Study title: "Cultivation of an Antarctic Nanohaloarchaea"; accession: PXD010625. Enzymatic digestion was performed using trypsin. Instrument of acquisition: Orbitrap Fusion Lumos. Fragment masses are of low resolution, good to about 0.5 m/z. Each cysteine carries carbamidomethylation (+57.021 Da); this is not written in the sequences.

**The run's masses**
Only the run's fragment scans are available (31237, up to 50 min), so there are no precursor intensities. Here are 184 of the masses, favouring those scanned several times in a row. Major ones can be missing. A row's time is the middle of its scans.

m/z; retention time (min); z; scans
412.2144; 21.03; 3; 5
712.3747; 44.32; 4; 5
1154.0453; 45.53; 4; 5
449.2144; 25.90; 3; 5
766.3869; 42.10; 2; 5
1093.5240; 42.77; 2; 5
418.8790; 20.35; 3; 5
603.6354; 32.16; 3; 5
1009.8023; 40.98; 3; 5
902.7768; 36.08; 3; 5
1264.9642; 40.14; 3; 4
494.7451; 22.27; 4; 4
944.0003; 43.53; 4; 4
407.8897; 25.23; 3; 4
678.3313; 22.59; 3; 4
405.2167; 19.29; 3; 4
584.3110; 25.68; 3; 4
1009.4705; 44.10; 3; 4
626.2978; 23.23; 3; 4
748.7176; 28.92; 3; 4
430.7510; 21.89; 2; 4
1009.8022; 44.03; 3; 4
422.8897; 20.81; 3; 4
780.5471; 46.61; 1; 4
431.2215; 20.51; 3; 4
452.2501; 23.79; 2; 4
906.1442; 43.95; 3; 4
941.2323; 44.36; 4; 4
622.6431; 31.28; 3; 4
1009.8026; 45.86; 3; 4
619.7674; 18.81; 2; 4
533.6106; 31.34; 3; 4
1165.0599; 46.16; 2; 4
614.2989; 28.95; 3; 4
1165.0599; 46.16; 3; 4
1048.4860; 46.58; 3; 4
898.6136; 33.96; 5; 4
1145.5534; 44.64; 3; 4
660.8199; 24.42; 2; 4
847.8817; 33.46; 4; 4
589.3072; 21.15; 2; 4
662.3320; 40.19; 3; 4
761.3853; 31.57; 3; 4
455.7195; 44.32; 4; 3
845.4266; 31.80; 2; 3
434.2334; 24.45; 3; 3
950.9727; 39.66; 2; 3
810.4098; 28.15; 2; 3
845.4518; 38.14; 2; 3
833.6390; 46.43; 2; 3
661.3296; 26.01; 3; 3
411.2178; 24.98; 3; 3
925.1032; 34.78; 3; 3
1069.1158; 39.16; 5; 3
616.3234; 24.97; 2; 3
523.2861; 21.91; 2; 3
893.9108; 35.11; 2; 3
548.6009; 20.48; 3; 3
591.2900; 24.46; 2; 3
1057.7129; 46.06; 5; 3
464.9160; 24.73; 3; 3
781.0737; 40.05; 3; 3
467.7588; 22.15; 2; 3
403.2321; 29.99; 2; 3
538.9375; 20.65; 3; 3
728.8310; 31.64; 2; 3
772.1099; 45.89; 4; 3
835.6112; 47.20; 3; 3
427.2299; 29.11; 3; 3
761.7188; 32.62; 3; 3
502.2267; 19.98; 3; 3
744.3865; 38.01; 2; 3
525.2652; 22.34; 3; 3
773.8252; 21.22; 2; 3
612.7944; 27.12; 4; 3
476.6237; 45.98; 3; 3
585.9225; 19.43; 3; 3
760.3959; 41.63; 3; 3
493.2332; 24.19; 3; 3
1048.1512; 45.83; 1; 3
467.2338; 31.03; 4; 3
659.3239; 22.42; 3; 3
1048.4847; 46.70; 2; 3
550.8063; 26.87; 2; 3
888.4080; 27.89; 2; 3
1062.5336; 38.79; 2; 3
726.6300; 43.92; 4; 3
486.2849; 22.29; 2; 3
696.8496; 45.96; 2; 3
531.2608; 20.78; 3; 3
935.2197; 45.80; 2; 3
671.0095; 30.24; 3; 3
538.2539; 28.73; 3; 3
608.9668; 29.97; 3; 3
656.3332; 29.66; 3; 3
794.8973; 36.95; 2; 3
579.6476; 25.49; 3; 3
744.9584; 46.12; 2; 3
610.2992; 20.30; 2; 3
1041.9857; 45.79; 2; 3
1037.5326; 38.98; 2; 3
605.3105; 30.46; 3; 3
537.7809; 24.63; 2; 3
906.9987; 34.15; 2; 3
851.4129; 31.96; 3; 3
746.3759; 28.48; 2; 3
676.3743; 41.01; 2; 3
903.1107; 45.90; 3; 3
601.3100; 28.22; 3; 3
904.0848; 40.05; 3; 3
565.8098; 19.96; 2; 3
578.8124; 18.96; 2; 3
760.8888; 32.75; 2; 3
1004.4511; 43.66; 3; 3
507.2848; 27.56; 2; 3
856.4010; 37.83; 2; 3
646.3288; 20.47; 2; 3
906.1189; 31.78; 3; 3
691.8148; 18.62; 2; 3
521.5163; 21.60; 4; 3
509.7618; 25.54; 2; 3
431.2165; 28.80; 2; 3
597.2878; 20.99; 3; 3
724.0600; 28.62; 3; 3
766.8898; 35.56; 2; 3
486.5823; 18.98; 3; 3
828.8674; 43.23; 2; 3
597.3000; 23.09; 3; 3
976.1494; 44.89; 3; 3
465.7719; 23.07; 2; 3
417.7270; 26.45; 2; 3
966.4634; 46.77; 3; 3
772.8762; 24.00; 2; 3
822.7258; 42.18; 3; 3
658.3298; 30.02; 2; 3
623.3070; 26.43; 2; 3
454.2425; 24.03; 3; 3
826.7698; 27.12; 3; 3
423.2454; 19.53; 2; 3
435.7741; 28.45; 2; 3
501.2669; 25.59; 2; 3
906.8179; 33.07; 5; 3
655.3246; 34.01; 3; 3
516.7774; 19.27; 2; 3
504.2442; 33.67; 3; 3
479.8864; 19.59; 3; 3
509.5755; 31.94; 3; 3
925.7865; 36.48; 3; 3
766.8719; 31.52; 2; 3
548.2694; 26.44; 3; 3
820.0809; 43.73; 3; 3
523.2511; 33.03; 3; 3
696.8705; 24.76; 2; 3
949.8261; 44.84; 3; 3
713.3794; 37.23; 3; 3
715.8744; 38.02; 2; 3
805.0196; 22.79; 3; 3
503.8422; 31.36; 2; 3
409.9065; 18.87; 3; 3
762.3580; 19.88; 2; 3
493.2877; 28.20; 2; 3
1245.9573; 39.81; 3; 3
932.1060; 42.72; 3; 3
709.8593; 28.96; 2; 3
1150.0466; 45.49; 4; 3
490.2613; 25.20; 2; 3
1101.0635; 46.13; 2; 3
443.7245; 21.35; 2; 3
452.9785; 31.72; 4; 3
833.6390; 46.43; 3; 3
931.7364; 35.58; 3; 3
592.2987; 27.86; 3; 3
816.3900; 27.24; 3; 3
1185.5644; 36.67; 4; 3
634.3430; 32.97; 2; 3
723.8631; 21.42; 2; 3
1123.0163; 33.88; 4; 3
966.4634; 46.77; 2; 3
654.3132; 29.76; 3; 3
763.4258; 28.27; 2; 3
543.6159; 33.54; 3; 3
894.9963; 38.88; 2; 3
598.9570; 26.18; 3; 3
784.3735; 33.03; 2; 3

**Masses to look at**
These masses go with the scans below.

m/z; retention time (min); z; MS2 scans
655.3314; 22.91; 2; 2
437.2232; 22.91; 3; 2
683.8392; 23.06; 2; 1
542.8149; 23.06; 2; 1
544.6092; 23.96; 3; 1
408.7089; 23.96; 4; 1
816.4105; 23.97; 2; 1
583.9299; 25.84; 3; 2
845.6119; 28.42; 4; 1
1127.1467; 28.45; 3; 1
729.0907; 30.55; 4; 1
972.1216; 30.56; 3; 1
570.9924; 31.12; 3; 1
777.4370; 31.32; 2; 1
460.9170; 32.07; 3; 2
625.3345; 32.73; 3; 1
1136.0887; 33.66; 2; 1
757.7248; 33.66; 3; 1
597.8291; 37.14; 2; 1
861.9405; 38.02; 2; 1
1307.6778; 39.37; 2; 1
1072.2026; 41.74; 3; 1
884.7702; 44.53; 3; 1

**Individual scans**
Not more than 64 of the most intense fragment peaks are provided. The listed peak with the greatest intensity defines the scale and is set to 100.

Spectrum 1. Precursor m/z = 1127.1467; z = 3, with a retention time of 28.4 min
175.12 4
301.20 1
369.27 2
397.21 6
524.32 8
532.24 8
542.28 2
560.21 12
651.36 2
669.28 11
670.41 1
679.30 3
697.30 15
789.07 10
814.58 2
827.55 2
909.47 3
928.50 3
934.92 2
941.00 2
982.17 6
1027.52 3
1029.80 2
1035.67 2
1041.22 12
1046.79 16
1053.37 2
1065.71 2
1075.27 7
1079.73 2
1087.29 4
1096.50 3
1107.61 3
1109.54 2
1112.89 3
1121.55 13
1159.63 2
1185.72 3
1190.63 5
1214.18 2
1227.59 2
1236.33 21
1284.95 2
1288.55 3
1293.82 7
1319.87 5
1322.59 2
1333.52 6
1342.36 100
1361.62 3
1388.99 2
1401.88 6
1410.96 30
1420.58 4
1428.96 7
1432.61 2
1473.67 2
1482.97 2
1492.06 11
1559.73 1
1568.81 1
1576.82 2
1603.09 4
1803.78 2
Putative IDs:
#1 SGDHYHPDTYDESALDRTEYVTTSDAYDR: firm
Fragment annotation:
- 175.12: y1
- 369.27: a4
- 397.21: b4
- 524.32: y4
- 532.24: a5
- 560.21: b5
- 669.28: a6
- 679.30: b6-H2O
- 697.30: b6
- 789.07: y13(2+)
- 909.47: b8
- 928.50: y8
- 941.00: y24(3+)
- 982.17: y17(2+)
- 1027.52: y9
- 1041.22: y26(3+)
- 1046.79: y18(2+)
- 1121.55: precursor-H2O(3+)
- 1185.72: y20(2+)
- 1190.63: y10
- 1236.33: y21(2+)
- 1288.55: b11
- 1293.82: y22(2+)
- 1342.36: y23(2+)
- 1401.88: y24-H2O(2+)
- 1410.96: y24(2+)
- 1420.58: y12
- 1492.06: y25(2+)
- 1576.82: y13
- 1603.09: b28(2+)
- 1803.78: b16

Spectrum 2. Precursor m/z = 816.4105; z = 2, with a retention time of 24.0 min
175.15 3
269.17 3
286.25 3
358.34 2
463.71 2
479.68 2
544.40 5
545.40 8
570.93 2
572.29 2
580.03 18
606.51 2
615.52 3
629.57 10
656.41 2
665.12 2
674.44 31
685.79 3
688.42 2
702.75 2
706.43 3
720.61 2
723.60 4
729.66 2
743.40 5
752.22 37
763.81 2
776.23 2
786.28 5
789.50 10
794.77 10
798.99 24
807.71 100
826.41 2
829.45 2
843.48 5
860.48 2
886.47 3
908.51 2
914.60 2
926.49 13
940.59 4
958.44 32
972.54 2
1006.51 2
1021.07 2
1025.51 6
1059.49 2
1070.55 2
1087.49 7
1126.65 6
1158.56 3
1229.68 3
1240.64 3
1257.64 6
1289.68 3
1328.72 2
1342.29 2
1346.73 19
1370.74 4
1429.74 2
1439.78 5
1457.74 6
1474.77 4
Putative IDs:
#1 ERGYTVHDEAVISR: firm
Fragment annotation:
- 175.15: y1
- 269.17: b2-NH3
- 286.25: b2
- 544.40: b9(2+)
- 545.40: y5
- 580.03: b10(2+)
- 629.57: b11(2+)
- 656.41: y6-H2O
- 674.44: y6
- 688.42: b6-H2O
- 706.43: b6
- 752.22: y13(2+)
- 789.50: y7
- 807.71: precursor-H2O(2+)
- 826.41: b7-NH3
- 843.48: b7
- 908.51: y8-H2O
- 926.49: y8
- 940.59: b8-H2O
- 958.44: b8
- 1025.51: y9
- 1070.55: b9-NH3
- 1087.49: b9
- 1126.65: y10
- 1158.56: b10
- 1229.68: a11
- 1240.64: b11-NH3
- 1257.64: b11
- 1289.68: y11
- 1328.72: y12-H2O
- 1346.73: y12
- 1370.74: b12
- 1429.74: a13
- 1439.78: b13-H2O
- 1457.74: b13

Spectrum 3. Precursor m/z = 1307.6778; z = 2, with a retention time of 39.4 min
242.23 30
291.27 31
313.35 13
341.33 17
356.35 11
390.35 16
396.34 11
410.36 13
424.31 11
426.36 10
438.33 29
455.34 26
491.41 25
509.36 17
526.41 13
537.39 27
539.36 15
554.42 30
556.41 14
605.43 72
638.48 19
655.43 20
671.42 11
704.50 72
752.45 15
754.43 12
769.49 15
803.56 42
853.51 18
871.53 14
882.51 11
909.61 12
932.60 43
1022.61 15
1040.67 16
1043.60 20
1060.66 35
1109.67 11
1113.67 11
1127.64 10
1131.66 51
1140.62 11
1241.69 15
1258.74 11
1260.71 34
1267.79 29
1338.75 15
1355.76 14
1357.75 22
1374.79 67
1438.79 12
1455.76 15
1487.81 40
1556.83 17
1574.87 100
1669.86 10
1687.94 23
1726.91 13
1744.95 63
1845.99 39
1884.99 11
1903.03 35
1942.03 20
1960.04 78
Putative IDs:
#1 ALVNVTGGTNLSLNEAQEVVNTVSGK: good
Fragment annotation:
- 291.27: y3
- 390.35: y4
- 491.41: y5
- 605.43: y6
- 638.48: b7-NH3
- 655.43: b7
- 704.50: y7
- 803.56: y8
- 909.61: b10-H2O
- 932.60: y9
- 1022.61: b11-H2O
- 1040.67: b11
- 1043.60: y10-NH3
- 1060.66: y10
- 1109.67: b12-H2O
- 1113.67: y11-H2O
- 1127.64: b12
- 1131.66: y11
- 1260.71: y12
- 1357.75: y13-NH3
- 1374.79: y13
- 1487.81: y14
- 1556.83: y15-H2O
- 1574.87: y15
- 1687.94: y16
- 1884.99: y18-H2O
- 1903.03: y18
- 1942.03: y19-H2O
- 1960.04: y19

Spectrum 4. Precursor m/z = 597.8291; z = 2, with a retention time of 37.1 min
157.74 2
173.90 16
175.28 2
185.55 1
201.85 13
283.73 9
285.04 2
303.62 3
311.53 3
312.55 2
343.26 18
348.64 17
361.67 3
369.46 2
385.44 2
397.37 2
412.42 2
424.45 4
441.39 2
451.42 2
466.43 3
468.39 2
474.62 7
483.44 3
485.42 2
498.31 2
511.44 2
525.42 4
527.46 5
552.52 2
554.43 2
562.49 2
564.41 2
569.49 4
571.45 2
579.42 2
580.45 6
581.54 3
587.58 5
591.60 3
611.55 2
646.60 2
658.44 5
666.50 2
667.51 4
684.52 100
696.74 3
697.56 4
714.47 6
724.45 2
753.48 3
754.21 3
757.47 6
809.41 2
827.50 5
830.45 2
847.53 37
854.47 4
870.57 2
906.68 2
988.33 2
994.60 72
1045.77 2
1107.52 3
Putative IDs:
#1 SIFYPILGER: firm
Fragment annotation:
- 175.28: y1
- 348.64: b3
- 424.45: y7(2+)
- 483.44: a4
- 569.49: y5-H2O
- 580.45: a5
- 587.58: y5
- 667.51: y6-NH3
- 684.52: y6
- 847.53: y7
- 994.60: y8

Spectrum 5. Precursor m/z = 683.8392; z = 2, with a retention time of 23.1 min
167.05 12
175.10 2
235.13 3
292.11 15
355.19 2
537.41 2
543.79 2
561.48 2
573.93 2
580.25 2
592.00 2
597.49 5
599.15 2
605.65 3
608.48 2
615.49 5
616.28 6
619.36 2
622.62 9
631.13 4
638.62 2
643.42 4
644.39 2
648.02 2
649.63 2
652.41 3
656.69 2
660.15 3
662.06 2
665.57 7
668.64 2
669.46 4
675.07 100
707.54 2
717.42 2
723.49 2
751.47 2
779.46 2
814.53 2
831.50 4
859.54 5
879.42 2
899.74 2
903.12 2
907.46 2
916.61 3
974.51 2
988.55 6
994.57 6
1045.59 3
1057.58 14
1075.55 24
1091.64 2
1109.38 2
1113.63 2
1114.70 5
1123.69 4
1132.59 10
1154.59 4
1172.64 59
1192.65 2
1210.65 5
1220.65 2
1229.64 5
Putative IDs: unidentified

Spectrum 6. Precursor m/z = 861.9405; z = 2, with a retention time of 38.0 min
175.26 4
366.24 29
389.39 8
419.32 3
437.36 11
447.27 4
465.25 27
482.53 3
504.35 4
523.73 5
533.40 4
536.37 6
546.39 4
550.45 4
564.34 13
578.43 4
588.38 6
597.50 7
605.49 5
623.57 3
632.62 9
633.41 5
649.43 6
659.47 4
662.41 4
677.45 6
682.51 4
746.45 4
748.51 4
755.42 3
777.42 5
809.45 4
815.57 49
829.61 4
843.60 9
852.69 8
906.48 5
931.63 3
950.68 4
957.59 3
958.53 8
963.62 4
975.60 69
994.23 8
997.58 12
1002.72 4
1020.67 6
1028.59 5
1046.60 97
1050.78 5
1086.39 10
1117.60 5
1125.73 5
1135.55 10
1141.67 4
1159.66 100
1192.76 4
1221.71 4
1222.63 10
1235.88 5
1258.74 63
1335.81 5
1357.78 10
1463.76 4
Putative IDs:
#1 SDYVVLACPLTDLTR: firm
Fragment annotation:
- 366.24: b3
- 389.39: y3
- 437.36: a4
- 447.27: b4-H2O
- 465.25: b4
- 504.35: y4
- 536.37: a5
- 546.39: b5-H2O
- 564.34: b5
- 588.38: y5-NH3
- 605.49: y5
- 649.43: a6
- 659.47: b6-H2O
- 677.45: b6
- 748.51: b7
- 815.57: y7
- 957.59: y8-H2O
- 958.53: y8-NH3
- 975.60: y8
- 1028.59: y9-H2O
- 1046.60: y9
- 1141.67: y10-H2O
- 1159.66: y10
- 1258.74: y11
- 1357.78: y12

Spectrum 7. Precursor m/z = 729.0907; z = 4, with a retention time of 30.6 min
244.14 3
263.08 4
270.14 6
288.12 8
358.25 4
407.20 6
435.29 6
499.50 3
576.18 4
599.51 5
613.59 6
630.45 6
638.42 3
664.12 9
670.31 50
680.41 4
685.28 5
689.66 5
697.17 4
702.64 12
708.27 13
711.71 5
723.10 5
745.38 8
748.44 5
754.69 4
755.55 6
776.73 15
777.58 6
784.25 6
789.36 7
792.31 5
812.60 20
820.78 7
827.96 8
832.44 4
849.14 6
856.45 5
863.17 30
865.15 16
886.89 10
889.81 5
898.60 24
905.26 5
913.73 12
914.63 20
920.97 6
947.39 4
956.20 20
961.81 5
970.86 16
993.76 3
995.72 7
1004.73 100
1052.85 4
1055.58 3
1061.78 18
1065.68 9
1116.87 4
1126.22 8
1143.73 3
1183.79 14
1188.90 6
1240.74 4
Putative IDs:
#1 ATDFIDENPDATAGHVESGIGMPADRAR: firm
Fragment annotation:
- 270.14: b3-H2O
- 288.12: b3
- 435.29: b4
- 664.12: y20-H2O(3+)
- 670.31: y20(3+)
- 685.28: y6
- 708.27: y21(3+)
- 748.44: y14(2+)
- 776.73: y15(2+)
- 792.31: b7
- 812.60: y16(2+)
- 827.96: b16(2+)
- 856.45: y8-NH3
- 863.17: y17(2+)
- 898.60: y18(2+)
- 914.63: y26(3+)
- 956.20: y19(2+)
- 1004.73: y20(2+)
- 1061.78: y21(2+)
- 1126.22: y22(2+)
- 1183.79: y23(2+)

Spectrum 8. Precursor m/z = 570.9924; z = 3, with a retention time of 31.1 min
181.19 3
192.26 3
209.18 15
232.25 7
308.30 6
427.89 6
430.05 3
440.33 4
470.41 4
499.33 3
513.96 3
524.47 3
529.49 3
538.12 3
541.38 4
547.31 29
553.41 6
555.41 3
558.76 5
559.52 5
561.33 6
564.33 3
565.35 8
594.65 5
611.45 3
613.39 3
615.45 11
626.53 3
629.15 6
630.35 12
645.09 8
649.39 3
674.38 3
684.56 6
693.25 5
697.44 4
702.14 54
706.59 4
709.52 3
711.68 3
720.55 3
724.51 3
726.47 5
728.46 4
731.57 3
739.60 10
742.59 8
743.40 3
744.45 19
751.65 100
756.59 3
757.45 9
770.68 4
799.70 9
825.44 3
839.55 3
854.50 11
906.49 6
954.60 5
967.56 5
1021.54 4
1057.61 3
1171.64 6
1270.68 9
Putative IDs:
#1 LGETKLDPIEGGVAIAK: firm
Fragment annotation:
- 308.30: y7(2+)
- 427.89: b8(2+)
- 541.38: y6-NH3
- 565.35: precursor-H2O(3+)
- 615.45: y7
- 706.59: y14(2+)
- 726.47: y8-H2O
- 744.45: y8
- 757.45: b7
- 799.70: y16(2+)
- 839.55: y9-H2O
- 854.50: b8
- 954.60: y10
- 967.56: b9

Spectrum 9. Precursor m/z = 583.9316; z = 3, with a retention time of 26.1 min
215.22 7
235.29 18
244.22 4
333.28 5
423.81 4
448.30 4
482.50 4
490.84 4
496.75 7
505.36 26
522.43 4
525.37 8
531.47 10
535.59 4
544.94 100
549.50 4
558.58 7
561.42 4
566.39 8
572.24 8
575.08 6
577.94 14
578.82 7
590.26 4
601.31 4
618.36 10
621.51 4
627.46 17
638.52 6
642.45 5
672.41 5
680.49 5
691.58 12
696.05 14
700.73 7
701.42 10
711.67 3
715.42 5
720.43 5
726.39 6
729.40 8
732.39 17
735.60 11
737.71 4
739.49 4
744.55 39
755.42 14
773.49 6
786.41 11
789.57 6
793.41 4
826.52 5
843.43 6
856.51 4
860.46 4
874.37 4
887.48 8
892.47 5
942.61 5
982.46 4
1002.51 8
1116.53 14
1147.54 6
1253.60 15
Putative IDs:
#1 VYPHHNDTGGFFCAK: firm
Fragment annotation:
- 235.29: a2
- 525.37: y4
- 544.94: y14-H2O(3+)
- 577.94: precursor-H2O(3+)
- 618.36: y11-H2O(2+)
- 627.46: y11(2+)
- 672.41: y5
- 696.05: y12(2+)
- 720.43: a6
- 729.40: y6
- 735.60: y13-H2O(2+)
- 744.55: y13(2+)
- 786.41: y7
- 793.41: b14-H2O(2+)
- 887.48: y8
- 1002.51: y9
- 1116.53: y10
- 1253.60: y11

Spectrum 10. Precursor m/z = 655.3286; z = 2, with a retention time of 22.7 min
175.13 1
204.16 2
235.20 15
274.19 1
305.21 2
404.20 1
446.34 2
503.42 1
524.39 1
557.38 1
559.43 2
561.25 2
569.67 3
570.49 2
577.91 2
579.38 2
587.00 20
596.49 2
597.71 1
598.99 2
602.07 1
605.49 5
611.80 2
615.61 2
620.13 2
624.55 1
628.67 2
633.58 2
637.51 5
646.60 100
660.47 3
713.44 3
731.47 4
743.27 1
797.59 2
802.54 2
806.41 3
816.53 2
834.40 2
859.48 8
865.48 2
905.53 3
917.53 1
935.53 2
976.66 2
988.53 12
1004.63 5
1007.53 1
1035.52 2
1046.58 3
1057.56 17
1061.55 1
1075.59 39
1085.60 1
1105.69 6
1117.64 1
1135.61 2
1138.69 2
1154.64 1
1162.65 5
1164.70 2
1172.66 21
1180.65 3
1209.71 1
Putative IDs:
#1 HPSEGAATLAAER: firm
Fragment annotation:
- 235.20: b2
- 305.21: b3-NH3
- 559.43: y5
- 587.00: y12(2+)
- 646.60: precursor-H2O(2+)
- 660.47: y6
- 713.44: y7-H2O
- 731.47: y7
- 802.54: y8
- 859.48: y9
- 988.53: y10
- 1057.56: y11-H2O
- 1075.59: y11
- 1135.61: b12
- 1172.66: y12

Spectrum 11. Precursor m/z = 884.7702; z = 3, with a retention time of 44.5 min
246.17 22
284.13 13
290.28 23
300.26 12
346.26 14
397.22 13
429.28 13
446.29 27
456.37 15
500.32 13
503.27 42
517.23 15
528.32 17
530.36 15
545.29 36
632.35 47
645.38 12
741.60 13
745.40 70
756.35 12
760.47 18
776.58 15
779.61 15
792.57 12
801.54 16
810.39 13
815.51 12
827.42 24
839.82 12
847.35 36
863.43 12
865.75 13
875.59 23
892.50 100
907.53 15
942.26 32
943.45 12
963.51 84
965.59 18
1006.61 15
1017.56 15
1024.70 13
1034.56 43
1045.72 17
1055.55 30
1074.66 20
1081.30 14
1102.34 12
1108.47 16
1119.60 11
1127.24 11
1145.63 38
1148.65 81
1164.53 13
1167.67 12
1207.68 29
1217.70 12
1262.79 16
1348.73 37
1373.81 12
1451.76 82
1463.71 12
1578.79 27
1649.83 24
Putative IDs:
#1 SLMNVPFTLADDSLNAAFLEGAEAR: firm
Fragment annotation:
- 246.17: y2
- 429.28: y4-NH3 or b4-NH3
- 446.29: y4 or b4
- 503.27: y5
- 528.32: b5-NH3
- 545.29: b5
- 632.35: y6
- 745.40: y7
- 810.39: b15(2+)
- 892.50: y8
- 963.51: y9
- 1017.56: y10-NH3
- 1034.56: y10
- 1045.72: y20-H2O(2+)
- 1074.66: b10
- 1148.65: y11
- 1217.70: y23-H2O(2+)
- 1348.73: y13
- 1463.71: y14
- 1578.79: y15
- 1649.83: y16

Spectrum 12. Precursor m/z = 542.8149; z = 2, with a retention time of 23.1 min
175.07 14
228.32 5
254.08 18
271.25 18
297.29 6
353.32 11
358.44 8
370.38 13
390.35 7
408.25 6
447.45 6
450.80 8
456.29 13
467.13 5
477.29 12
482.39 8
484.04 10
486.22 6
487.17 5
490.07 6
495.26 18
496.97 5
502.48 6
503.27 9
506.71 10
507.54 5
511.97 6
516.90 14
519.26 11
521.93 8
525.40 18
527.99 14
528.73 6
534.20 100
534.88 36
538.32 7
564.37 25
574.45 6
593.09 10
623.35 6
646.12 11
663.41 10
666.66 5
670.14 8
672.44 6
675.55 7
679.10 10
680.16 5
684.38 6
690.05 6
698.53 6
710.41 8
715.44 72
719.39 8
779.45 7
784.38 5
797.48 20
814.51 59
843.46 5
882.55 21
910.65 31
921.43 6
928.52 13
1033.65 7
Putative IDs:
#1 NRVPVGSSLR: firm
Fragment annotation:
- 175.07: y1
- 254.08: b2-NH3
- 271.25: b2
- 353.32: b3-NH3
- 370.38: b3
- 467.13: b4
- 519.26: y5
- 534.20: precursor-H2O(2+)
- 623.35: b6
- 698.53: y7-NH3
- 710.41: b7
- 715.44: y7
- 779.45: b8-H2O
- 797.48: b8
- 814.51: y8
- 882.55: a9
- 910.65: b9

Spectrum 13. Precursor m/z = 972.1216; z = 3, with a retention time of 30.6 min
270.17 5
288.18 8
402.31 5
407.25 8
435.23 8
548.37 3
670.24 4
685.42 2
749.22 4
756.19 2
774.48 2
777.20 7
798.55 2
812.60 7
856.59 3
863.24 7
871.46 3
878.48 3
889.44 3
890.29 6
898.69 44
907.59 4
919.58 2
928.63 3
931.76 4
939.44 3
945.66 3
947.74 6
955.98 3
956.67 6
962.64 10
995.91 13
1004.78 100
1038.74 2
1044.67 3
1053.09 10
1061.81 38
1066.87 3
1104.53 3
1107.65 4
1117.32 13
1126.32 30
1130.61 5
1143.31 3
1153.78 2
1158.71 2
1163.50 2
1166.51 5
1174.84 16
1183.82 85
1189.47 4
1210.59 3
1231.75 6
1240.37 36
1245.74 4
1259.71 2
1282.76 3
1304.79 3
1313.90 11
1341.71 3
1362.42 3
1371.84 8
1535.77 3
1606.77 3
Putative IDs:
#1 ATDFIDENPDATAGHVESGIGMPADRAR via the M+1 peak: firm
Fragment annotation:
- 270.17: b3-H2O
- 288.18: b3
- 402.31: y3
- 407.25: a4
- 435.23: b4
- 548.37: b5
- 685.42: y6
- 777.20: y15(2+)
- 812.60: y16(2+)
- 863.24: y17(2+)
- 898.69: y18(2+)
- 995.91: y20-H2O(2+) or y20-NH3(2+)
- 1004.78: y20(2+)
- 1061.81: y21(2+)
- 1117.32: y22-H2O(2+)
- 1126.32: y22(2+)
- 1130.61: y11
- 1163.50: b23(2+)
- 1174.84: y23-H2O(2+)
- 1183.82: y23(2+)
- 1189.47: b11
- 1240.37: y24(2+)
- 1259.71: y12
- 1313.90: y25(2+)
- 1341.71: y13-NH3

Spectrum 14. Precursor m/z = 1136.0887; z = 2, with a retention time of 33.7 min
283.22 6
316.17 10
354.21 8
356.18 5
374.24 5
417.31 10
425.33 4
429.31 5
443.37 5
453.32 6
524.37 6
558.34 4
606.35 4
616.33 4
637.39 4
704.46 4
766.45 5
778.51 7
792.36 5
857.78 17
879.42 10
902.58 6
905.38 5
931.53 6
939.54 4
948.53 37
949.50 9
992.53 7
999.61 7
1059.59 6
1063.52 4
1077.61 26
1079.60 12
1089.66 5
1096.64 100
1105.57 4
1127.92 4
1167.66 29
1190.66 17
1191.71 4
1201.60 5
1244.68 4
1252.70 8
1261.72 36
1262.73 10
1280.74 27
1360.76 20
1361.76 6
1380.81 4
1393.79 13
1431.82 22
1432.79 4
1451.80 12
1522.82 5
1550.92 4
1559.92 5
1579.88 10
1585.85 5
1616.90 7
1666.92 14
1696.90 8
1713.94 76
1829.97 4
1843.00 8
Putative IDs:
#1 SVELEPGQAVAIEPFATDGRGK: firm
Fragment annotation:
- 316.17: b3
- 417.31: y4
- 429.31: b4
- 558.34: b5
- 616.33: y6-NH3
- 637.39: b6-H2O
- 704.46: y7
- 857.78: y17(2+)
- 931.53: y9-NH3
- 948.53: y9
- 949.50: y9 iso1
- 992.53: b10-H2O
- 1059.59: y10-H2O
- 1063.52: b11-H2O
- 1077.61: y10
- 1190.66: y11
- 1191.71: y11 iso1
- 1244.68: y12-NH3
- 1261.72: y12
- 1262.73: y12 iso1
- 1360.76: y13
- 1361.76: y13 iso1
- 1431.82: y14
- 1432.79: y14 iso1
- 1550.92: b15-NH3
- 1559.92: y15
- 1616.90: y16
- 1696.90: y17-NH3
- 1713.94: y17
- 1843.00: y18

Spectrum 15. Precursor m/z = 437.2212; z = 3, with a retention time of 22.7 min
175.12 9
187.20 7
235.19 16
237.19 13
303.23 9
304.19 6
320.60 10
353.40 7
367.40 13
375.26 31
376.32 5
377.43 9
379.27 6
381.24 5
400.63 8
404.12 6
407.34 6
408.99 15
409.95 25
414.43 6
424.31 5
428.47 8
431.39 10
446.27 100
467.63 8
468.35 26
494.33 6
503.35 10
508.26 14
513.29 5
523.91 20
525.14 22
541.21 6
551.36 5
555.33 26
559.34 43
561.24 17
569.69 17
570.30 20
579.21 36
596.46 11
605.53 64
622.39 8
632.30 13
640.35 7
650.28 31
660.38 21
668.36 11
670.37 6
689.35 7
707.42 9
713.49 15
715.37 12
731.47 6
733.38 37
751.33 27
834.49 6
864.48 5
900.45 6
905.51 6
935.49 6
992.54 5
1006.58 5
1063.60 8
Same neutral mass as scan 10, in a different charge state and at about the same time. Shared peaks include scan 10's b2, y5, y6 and y7.
Putative IDs:
#1 HPSEGAATLAAER: firm
Fragment annotation:
- 175.12: y1
- 235.19: b2
- 367.40: b8-H2O(2+)
- 375.26: y3
- 431.39: precursor-H2O(3+)
- 446.27: y4
- 468.35: b10(2+)
- 508.26: b5
- 559.34: y5
- 561.24: b6-H2O
- 579.21: b6
- 632.30: b7-H2O
- 650.28: b7
- 660.38: y6
- 731.47: y7
- 733.38: b8-H2O
- 751.33: b8
- 864.48: b9
- 935.49: b10
- 1006.58: b11

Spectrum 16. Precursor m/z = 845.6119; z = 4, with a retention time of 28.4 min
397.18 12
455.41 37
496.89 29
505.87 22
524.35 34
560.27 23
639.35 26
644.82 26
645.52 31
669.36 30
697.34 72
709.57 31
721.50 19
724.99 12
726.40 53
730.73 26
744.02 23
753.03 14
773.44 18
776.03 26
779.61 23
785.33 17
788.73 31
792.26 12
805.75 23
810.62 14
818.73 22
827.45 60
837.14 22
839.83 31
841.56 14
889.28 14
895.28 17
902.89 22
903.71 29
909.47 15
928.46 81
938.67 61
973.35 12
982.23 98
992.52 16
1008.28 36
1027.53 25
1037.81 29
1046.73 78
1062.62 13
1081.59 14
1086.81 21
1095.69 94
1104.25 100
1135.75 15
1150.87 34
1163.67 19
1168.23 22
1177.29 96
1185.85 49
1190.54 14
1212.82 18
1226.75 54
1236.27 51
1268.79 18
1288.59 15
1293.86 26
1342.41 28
The same neutral mass as scan 1, at another charge and at about the same time. Shared peaks include scan 1's y9, y10, y17(2+), y18(2+), y20(2+), y21(2+), y22(2+) and y23(2+).
Putative IDs:
#1 SGDHYHPDTYDESALDRTEYVTTSDAYDR: firm
Fragment annotation:
- 397.18: b4
- 455.41: b8(2+)
- 505.87: b9(2+)
- 524.35: y4
- 560.27: b5
- 639.35: y5
- 644.82: b11(2+)
- 669.36: a6
- 697.34: b6
- 709.57: b12(2+)
- 726.40: y6
- 753.03: b13(2+)
- 788.73: b14(2+)
- 827.45: y7
- 909.47: b8
- 928.46: y8
- 938.67: y16(2+)
- 982.23: y17(2+)
- 992.52: b9-H2O
- 1027.53: y9
- 1046.73: y18(2+)
- 1095.69: b19(2+)
- 1104.25: y19(2+)
- 1168.23: b20-H2O(2+)
- 1177.29: b20(2+)
- 1185.85: y20(2+)
- 1190.54: y10
- 1226.75: b21(2+)
- 1236.27: y21(2+)
- 1288.59: b11
- 1293.86: y22(2+)
- 1342.41: y23(2+)

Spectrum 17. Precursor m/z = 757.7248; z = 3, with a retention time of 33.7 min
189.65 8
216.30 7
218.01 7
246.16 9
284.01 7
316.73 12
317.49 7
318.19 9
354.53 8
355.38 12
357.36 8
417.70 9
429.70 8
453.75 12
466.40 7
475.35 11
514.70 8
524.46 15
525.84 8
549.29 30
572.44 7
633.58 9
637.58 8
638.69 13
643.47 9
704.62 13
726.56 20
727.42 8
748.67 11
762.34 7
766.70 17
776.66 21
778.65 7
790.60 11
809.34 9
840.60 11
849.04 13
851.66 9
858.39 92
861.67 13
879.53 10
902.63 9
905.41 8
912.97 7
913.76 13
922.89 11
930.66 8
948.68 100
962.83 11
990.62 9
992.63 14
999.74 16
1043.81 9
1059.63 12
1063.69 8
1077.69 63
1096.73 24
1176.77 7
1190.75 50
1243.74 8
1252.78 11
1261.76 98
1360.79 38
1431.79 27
Same neutral mass as scan 14, at another charge and at about the same time. Shared peaks include that scan's y7, y9, y10, y11, y12, y13 and y14.
Putative IDs:
#1 SVELEPGQAVAIEPFATDGRGK: firm
Fragment annotation:
- 572.44: y17(3+)
- 633.58: y6
- 704.62: y7
- 809.34: y16(2+)
- 840.60: b8
- 851.66: y8
- 861.67: b17-H2O(2+)
- 912.97: y18-H2O(2+)
- 930.66: y9-H2O
- 948.68: y9
- 992.63: b10-H2O
- 1059.63: y10-H2O
- 1077.69: y10
- 1176.77: b12-H2O
- 1190.75: y11
- 1243.74: y12-H2O
- 1261.76: y12
- 1360.79: y13
- 1431.79: y14

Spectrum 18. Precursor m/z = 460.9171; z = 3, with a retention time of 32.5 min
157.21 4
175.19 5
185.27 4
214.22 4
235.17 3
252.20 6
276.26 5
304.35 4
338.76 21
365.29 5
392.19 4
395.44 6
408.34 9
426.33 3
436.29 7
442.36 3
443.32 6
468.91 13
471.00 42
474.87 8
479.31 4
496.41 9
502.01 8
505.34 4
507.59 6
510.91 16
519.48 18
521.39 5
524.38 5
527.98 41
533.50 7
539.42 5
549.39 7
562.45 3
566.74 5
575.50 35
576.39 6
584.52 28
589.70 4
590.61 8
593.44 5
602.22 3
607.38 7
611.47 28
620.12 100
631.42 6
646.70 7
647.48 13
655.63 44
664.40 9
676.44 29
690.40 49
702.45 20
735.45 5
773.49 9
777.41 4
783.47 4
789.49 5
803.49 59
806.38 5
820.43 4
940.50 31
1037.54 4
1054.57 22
Putative IDs:
#1 AAALNHLDIWTR: firm
Fragment annotation:
- 157.21: y1-H2O
- 175.19: y1
- 214.22: b3
- 276.26: y2
- 471.00: y7(2+)
- 527.98: y8(2+)
- 575.50: y4
- 576.39: y4 iso1
- 584.52: y9(2+)
- 620.12: y10(2+)
- 655.63: y11(2+)
- 690.40: y5
- 803.49: y6
- 806.38: b8
- 940.50: y7
- 1037.54: y8-NH3
- 1054.57: y8

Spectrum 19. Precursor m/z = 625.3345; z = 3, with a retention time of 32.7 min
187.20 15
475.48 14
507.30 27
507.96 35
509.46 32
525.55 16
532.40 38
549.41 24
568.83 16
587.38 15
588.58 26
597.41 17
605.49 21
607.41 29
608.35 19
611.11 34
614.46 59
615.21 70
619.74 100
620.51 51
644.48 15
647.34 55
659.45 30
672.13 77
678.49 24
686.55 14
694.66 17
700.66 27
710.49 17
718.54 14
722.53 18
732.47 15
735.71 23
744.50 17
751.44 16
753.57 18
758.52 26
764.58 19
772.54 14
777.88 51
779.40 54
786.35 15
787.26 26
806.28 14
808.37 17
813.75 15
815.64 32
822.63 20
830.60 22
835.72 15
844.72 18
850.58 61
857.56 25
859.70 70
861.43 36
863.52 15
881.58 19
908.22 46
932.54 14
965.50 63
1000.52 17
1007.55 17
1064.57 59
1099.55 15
Putative IDs:
#1 RYPDDVDRVVAIATAGR: firm
Fragment annotation:
- 507.30: y10(2+)
- 509.46: b8(2+)
- 532.40: b4
- 614.46: y12(2+)
- 619.74: precursor-H2O(3+)
- 647.34: b5
- 659.45: y7
- 672.13: y13(2+)
- 700.66: b12(2+)
- 758.52: y8
- 777.88: y15(2+)
- 786.35: b14(2+)
- 850.58: b16(2+)
- 857.56: y9
- 859.70: y16(2+)
- 861.43: b7

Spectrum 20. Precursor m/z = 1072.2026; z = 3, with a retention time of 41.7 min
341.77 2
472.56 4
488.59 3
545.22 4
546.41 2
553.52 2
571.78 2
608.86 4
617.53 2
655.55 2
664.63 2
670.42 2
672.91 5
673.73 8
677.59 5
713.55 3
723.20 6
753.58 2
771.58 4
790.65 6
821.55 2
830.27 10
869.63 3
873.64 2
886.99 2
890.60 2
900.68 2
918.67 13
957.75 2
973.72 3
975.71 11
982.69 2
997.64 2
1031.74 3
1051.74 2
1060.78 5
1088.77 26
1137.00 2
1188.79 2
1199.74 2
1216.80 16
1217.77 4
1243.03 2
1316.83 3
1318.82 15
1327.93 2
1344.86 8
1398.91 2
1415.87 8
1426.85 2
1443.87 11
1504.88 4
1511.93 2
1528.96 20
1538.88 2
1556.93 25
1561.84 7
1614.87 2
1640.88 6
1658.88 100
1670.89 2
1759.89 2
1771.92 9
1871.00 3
Putative IDs:
#1 ERGEPTTFGLQQVIPGWTEGLQLMQEGGR: firm
Fragment annotation:
- 472.56: b4
- 488.59: b9(2+)
- 670.42: b6
- 677.59: y6
- 771.58: b7
- 790.65: y7
- 830.27: y15(2+)
- 890.60: a8
- 918.67: y8 or b8
- 975.71: b9
- 1031.74: y9
- 1060.78: a10
- 1088.77: y10 or b10
- 1188.79: a11
- 1216.80: b11
- 1316.83: a12
- 1318.82: y12
- 1344.86: b12
- 1415.87: a13
- 1426.85: b13-NH3
- 1443.87: b13
- 1504.88: y13
- 1511.93: b28-H2O(2+)
- 1528.96: a14
- 1556.93: b14
- 1561.84: y14
- 1658.88: y15
- 1771.92: y16
- 1871.00: y17

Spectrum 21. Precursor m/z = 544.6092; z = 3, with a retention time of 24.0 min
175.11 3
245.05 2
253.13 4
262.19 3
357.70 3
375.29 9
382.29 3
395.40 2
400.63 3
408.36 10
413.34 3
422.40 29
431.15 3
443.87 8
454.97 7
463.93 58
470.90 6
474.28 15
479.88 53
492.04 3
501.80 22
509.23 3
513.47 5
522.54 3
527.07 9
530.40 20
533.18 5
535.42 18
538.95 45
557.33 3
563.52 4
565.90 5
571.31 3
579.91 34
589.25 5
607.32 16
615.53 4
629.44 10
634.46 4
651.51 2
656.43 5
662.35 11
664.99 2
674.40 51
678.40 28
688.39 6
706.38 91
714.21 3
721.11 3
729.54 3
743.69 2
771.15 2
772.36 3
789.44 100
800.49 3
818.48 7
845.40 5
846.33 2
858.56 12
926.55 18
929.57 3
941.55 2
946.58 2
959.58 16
The same neutral mass as scan 2, in a different charge state and at about the same time. The peaks in common include scan 2's b6, b10(2+), b11(2+), y1, y6, y7 and y8.
Putative IDs:
#1 ERGYTVHDEAVISR: firm
Fragment annotation:
- 175.11: y1
- 262.19: y2
- 375.29: y3
- 395.40: y7(2+)
- 422.40: b7(2+)
- 463.93: y8(2+)
- 474.28: y4
- 479.88: b8(2+)
- 501.80: y13(3+)
- 513.47: y9(2+)
- 535.42: b9-H2O(2+)
- 538.95: precursor-H2O(3+)
- 579.91: b10(2+)
- 589.25: b5-H2O
- 607.32: b5
- 629.44: b11(2+)
- 656.43: y6-H2O
- 674.40: y6
- 678.40: a6
- 688.39: b6-H2O
- 706.38: b6
- 729.54: b13(2+)
- 789.44: y7
- 926.55: y8

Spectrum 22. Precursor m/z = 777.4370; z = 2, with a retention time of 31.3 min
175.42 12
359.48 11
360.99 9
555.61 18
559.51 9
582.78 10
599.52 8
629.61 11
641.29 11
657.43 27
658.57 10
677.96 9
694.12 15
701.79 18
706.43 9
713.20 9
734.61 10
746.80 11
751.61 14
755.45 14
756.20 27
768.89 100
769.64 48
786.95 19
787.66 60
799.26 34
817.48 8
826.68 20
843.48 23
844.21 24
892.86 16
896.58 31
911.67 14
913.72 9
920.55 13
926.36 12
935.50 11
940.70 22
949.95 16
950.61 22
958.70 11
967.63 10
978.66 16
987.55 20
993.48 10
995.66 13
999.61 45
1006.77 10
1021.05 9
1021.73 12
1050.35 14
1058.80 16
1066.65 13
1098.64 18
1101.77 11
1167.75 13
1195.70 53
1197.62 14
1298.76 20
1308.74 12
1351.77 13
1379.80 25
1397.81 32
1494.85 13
Putative IDs:
#1 RVTVVPDEVAEIAR: firm
Fragment annotation:
- 559.51: y5
- 599.52: y11(2+)
- 768.89: precursor-H2O(2+)
- 787.66: y7
- 896.58: b8
- 967.63: a9
- 978.66: b9-NH3
- 995.66: b9
- 999.61: y9
- 1066.65: b10
- 1098.64: y10
- 1167.75: a11
- 1195.70: b11
- 1197.62: y11
- 1298.76: y12
- 1308.74: b12
- 1379.80: b13
- 1397.81: y13

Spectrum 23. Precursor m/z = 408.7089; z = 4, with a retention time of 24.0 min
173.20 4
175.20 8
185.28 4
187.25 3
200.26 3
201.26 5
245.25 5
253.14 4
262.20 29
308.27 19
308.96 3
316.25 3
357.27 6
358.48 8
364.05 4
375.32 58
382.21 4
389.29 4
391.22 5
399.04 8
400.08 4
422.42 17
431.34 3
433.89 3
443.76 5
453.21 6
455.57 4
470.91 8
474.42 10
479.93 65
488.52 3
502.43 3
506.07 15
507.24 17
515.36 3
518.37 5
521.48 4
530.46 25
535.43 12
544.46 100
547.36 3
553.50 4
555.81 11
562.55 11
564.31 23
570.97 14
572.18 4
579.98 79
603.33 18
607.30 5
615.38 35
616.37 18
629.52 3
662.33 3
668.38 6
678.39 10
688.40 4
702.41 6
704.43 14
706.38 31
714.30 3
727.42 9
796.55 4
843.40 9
Same neutral mass as scan 2, in a different charge state and at about the same time. Recurring here: scan 2's b6, b7, b9(2+), b10(2+), b11(2+) and y1.
Putative IDs:
#1 ERGYTVHDEAVISR: firm
Fragment annotation:
- 175.20: y1
- 262.20: y2
- 357.27: y3-H2O
- 375.32: y3
- 422.42: b7(2+)
- 470.91: b8-H2O(2+)
- 474.42: y4
- 479.93: b8(2+)
- 535.43: b9-H2O(2+)
- 544.46: b9(2+)
- 570.97: b10-H2O(2+)
- 579.98: b10(2+)
- 607.30: b5
- 629.52: b11(2+)
- 678.39: a6
- 688.40: b6-H2O
- 706.38: b6
- 843.40: b7

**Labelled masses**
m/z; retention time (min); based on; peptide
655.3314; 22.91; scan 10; HPSEGAATLAAER
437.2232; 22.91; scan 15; HPSEGAATLAAER
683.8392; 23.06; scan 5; not assigned
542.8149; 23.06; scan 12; NRVPVGSSLR
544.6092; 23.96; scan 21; ERGYTVHDEAVISR
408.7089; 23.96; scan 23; ERGYTVHDEAVISR
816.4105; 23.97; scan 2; ERGYTVHDEAVISR
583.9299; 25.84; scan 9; VYPHHNDTGGFFCAK
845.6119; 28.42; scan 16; SGDHYHPDTYDESALDRTEYVTTSDAYDR
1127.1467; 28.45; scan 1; SGDHYHPDTYDESALDRTEYVTTSDAYDR
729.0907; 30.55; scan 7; ATDFIDENPDATAGHVESGIGMPADRAR
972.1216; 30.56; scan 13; ATDFIDENPDATAGHVESGIGMPADRAR via the M+1 peak
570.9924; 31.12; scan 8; LGETKLDPIEGGVAIAK
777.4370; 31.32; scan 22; RVTVVPDEVAEIAR
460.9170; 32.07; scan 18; AAALNHLDIWTR
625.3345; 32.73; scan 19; RYPDDVDRVVAIATAGR
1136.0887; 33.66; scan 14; SVELEPGQAVAIEPFATDGRGK
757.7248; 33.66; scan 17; SVELEPGQAVAIEPFATDGRGK
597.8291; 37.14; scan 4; SIFYPILGER
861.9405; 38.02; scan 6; SDYVVLACPLTDLTR
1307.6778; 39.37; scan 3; ALVNVTGGTNLSLNEAQEVVNTVSGK
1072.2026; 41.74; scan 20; ERGEPTTFGLQQVIPGWTEGLQLMQEGGR
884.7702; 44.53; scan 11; SLMNVPFTLADDSLNAAFLEGAEAR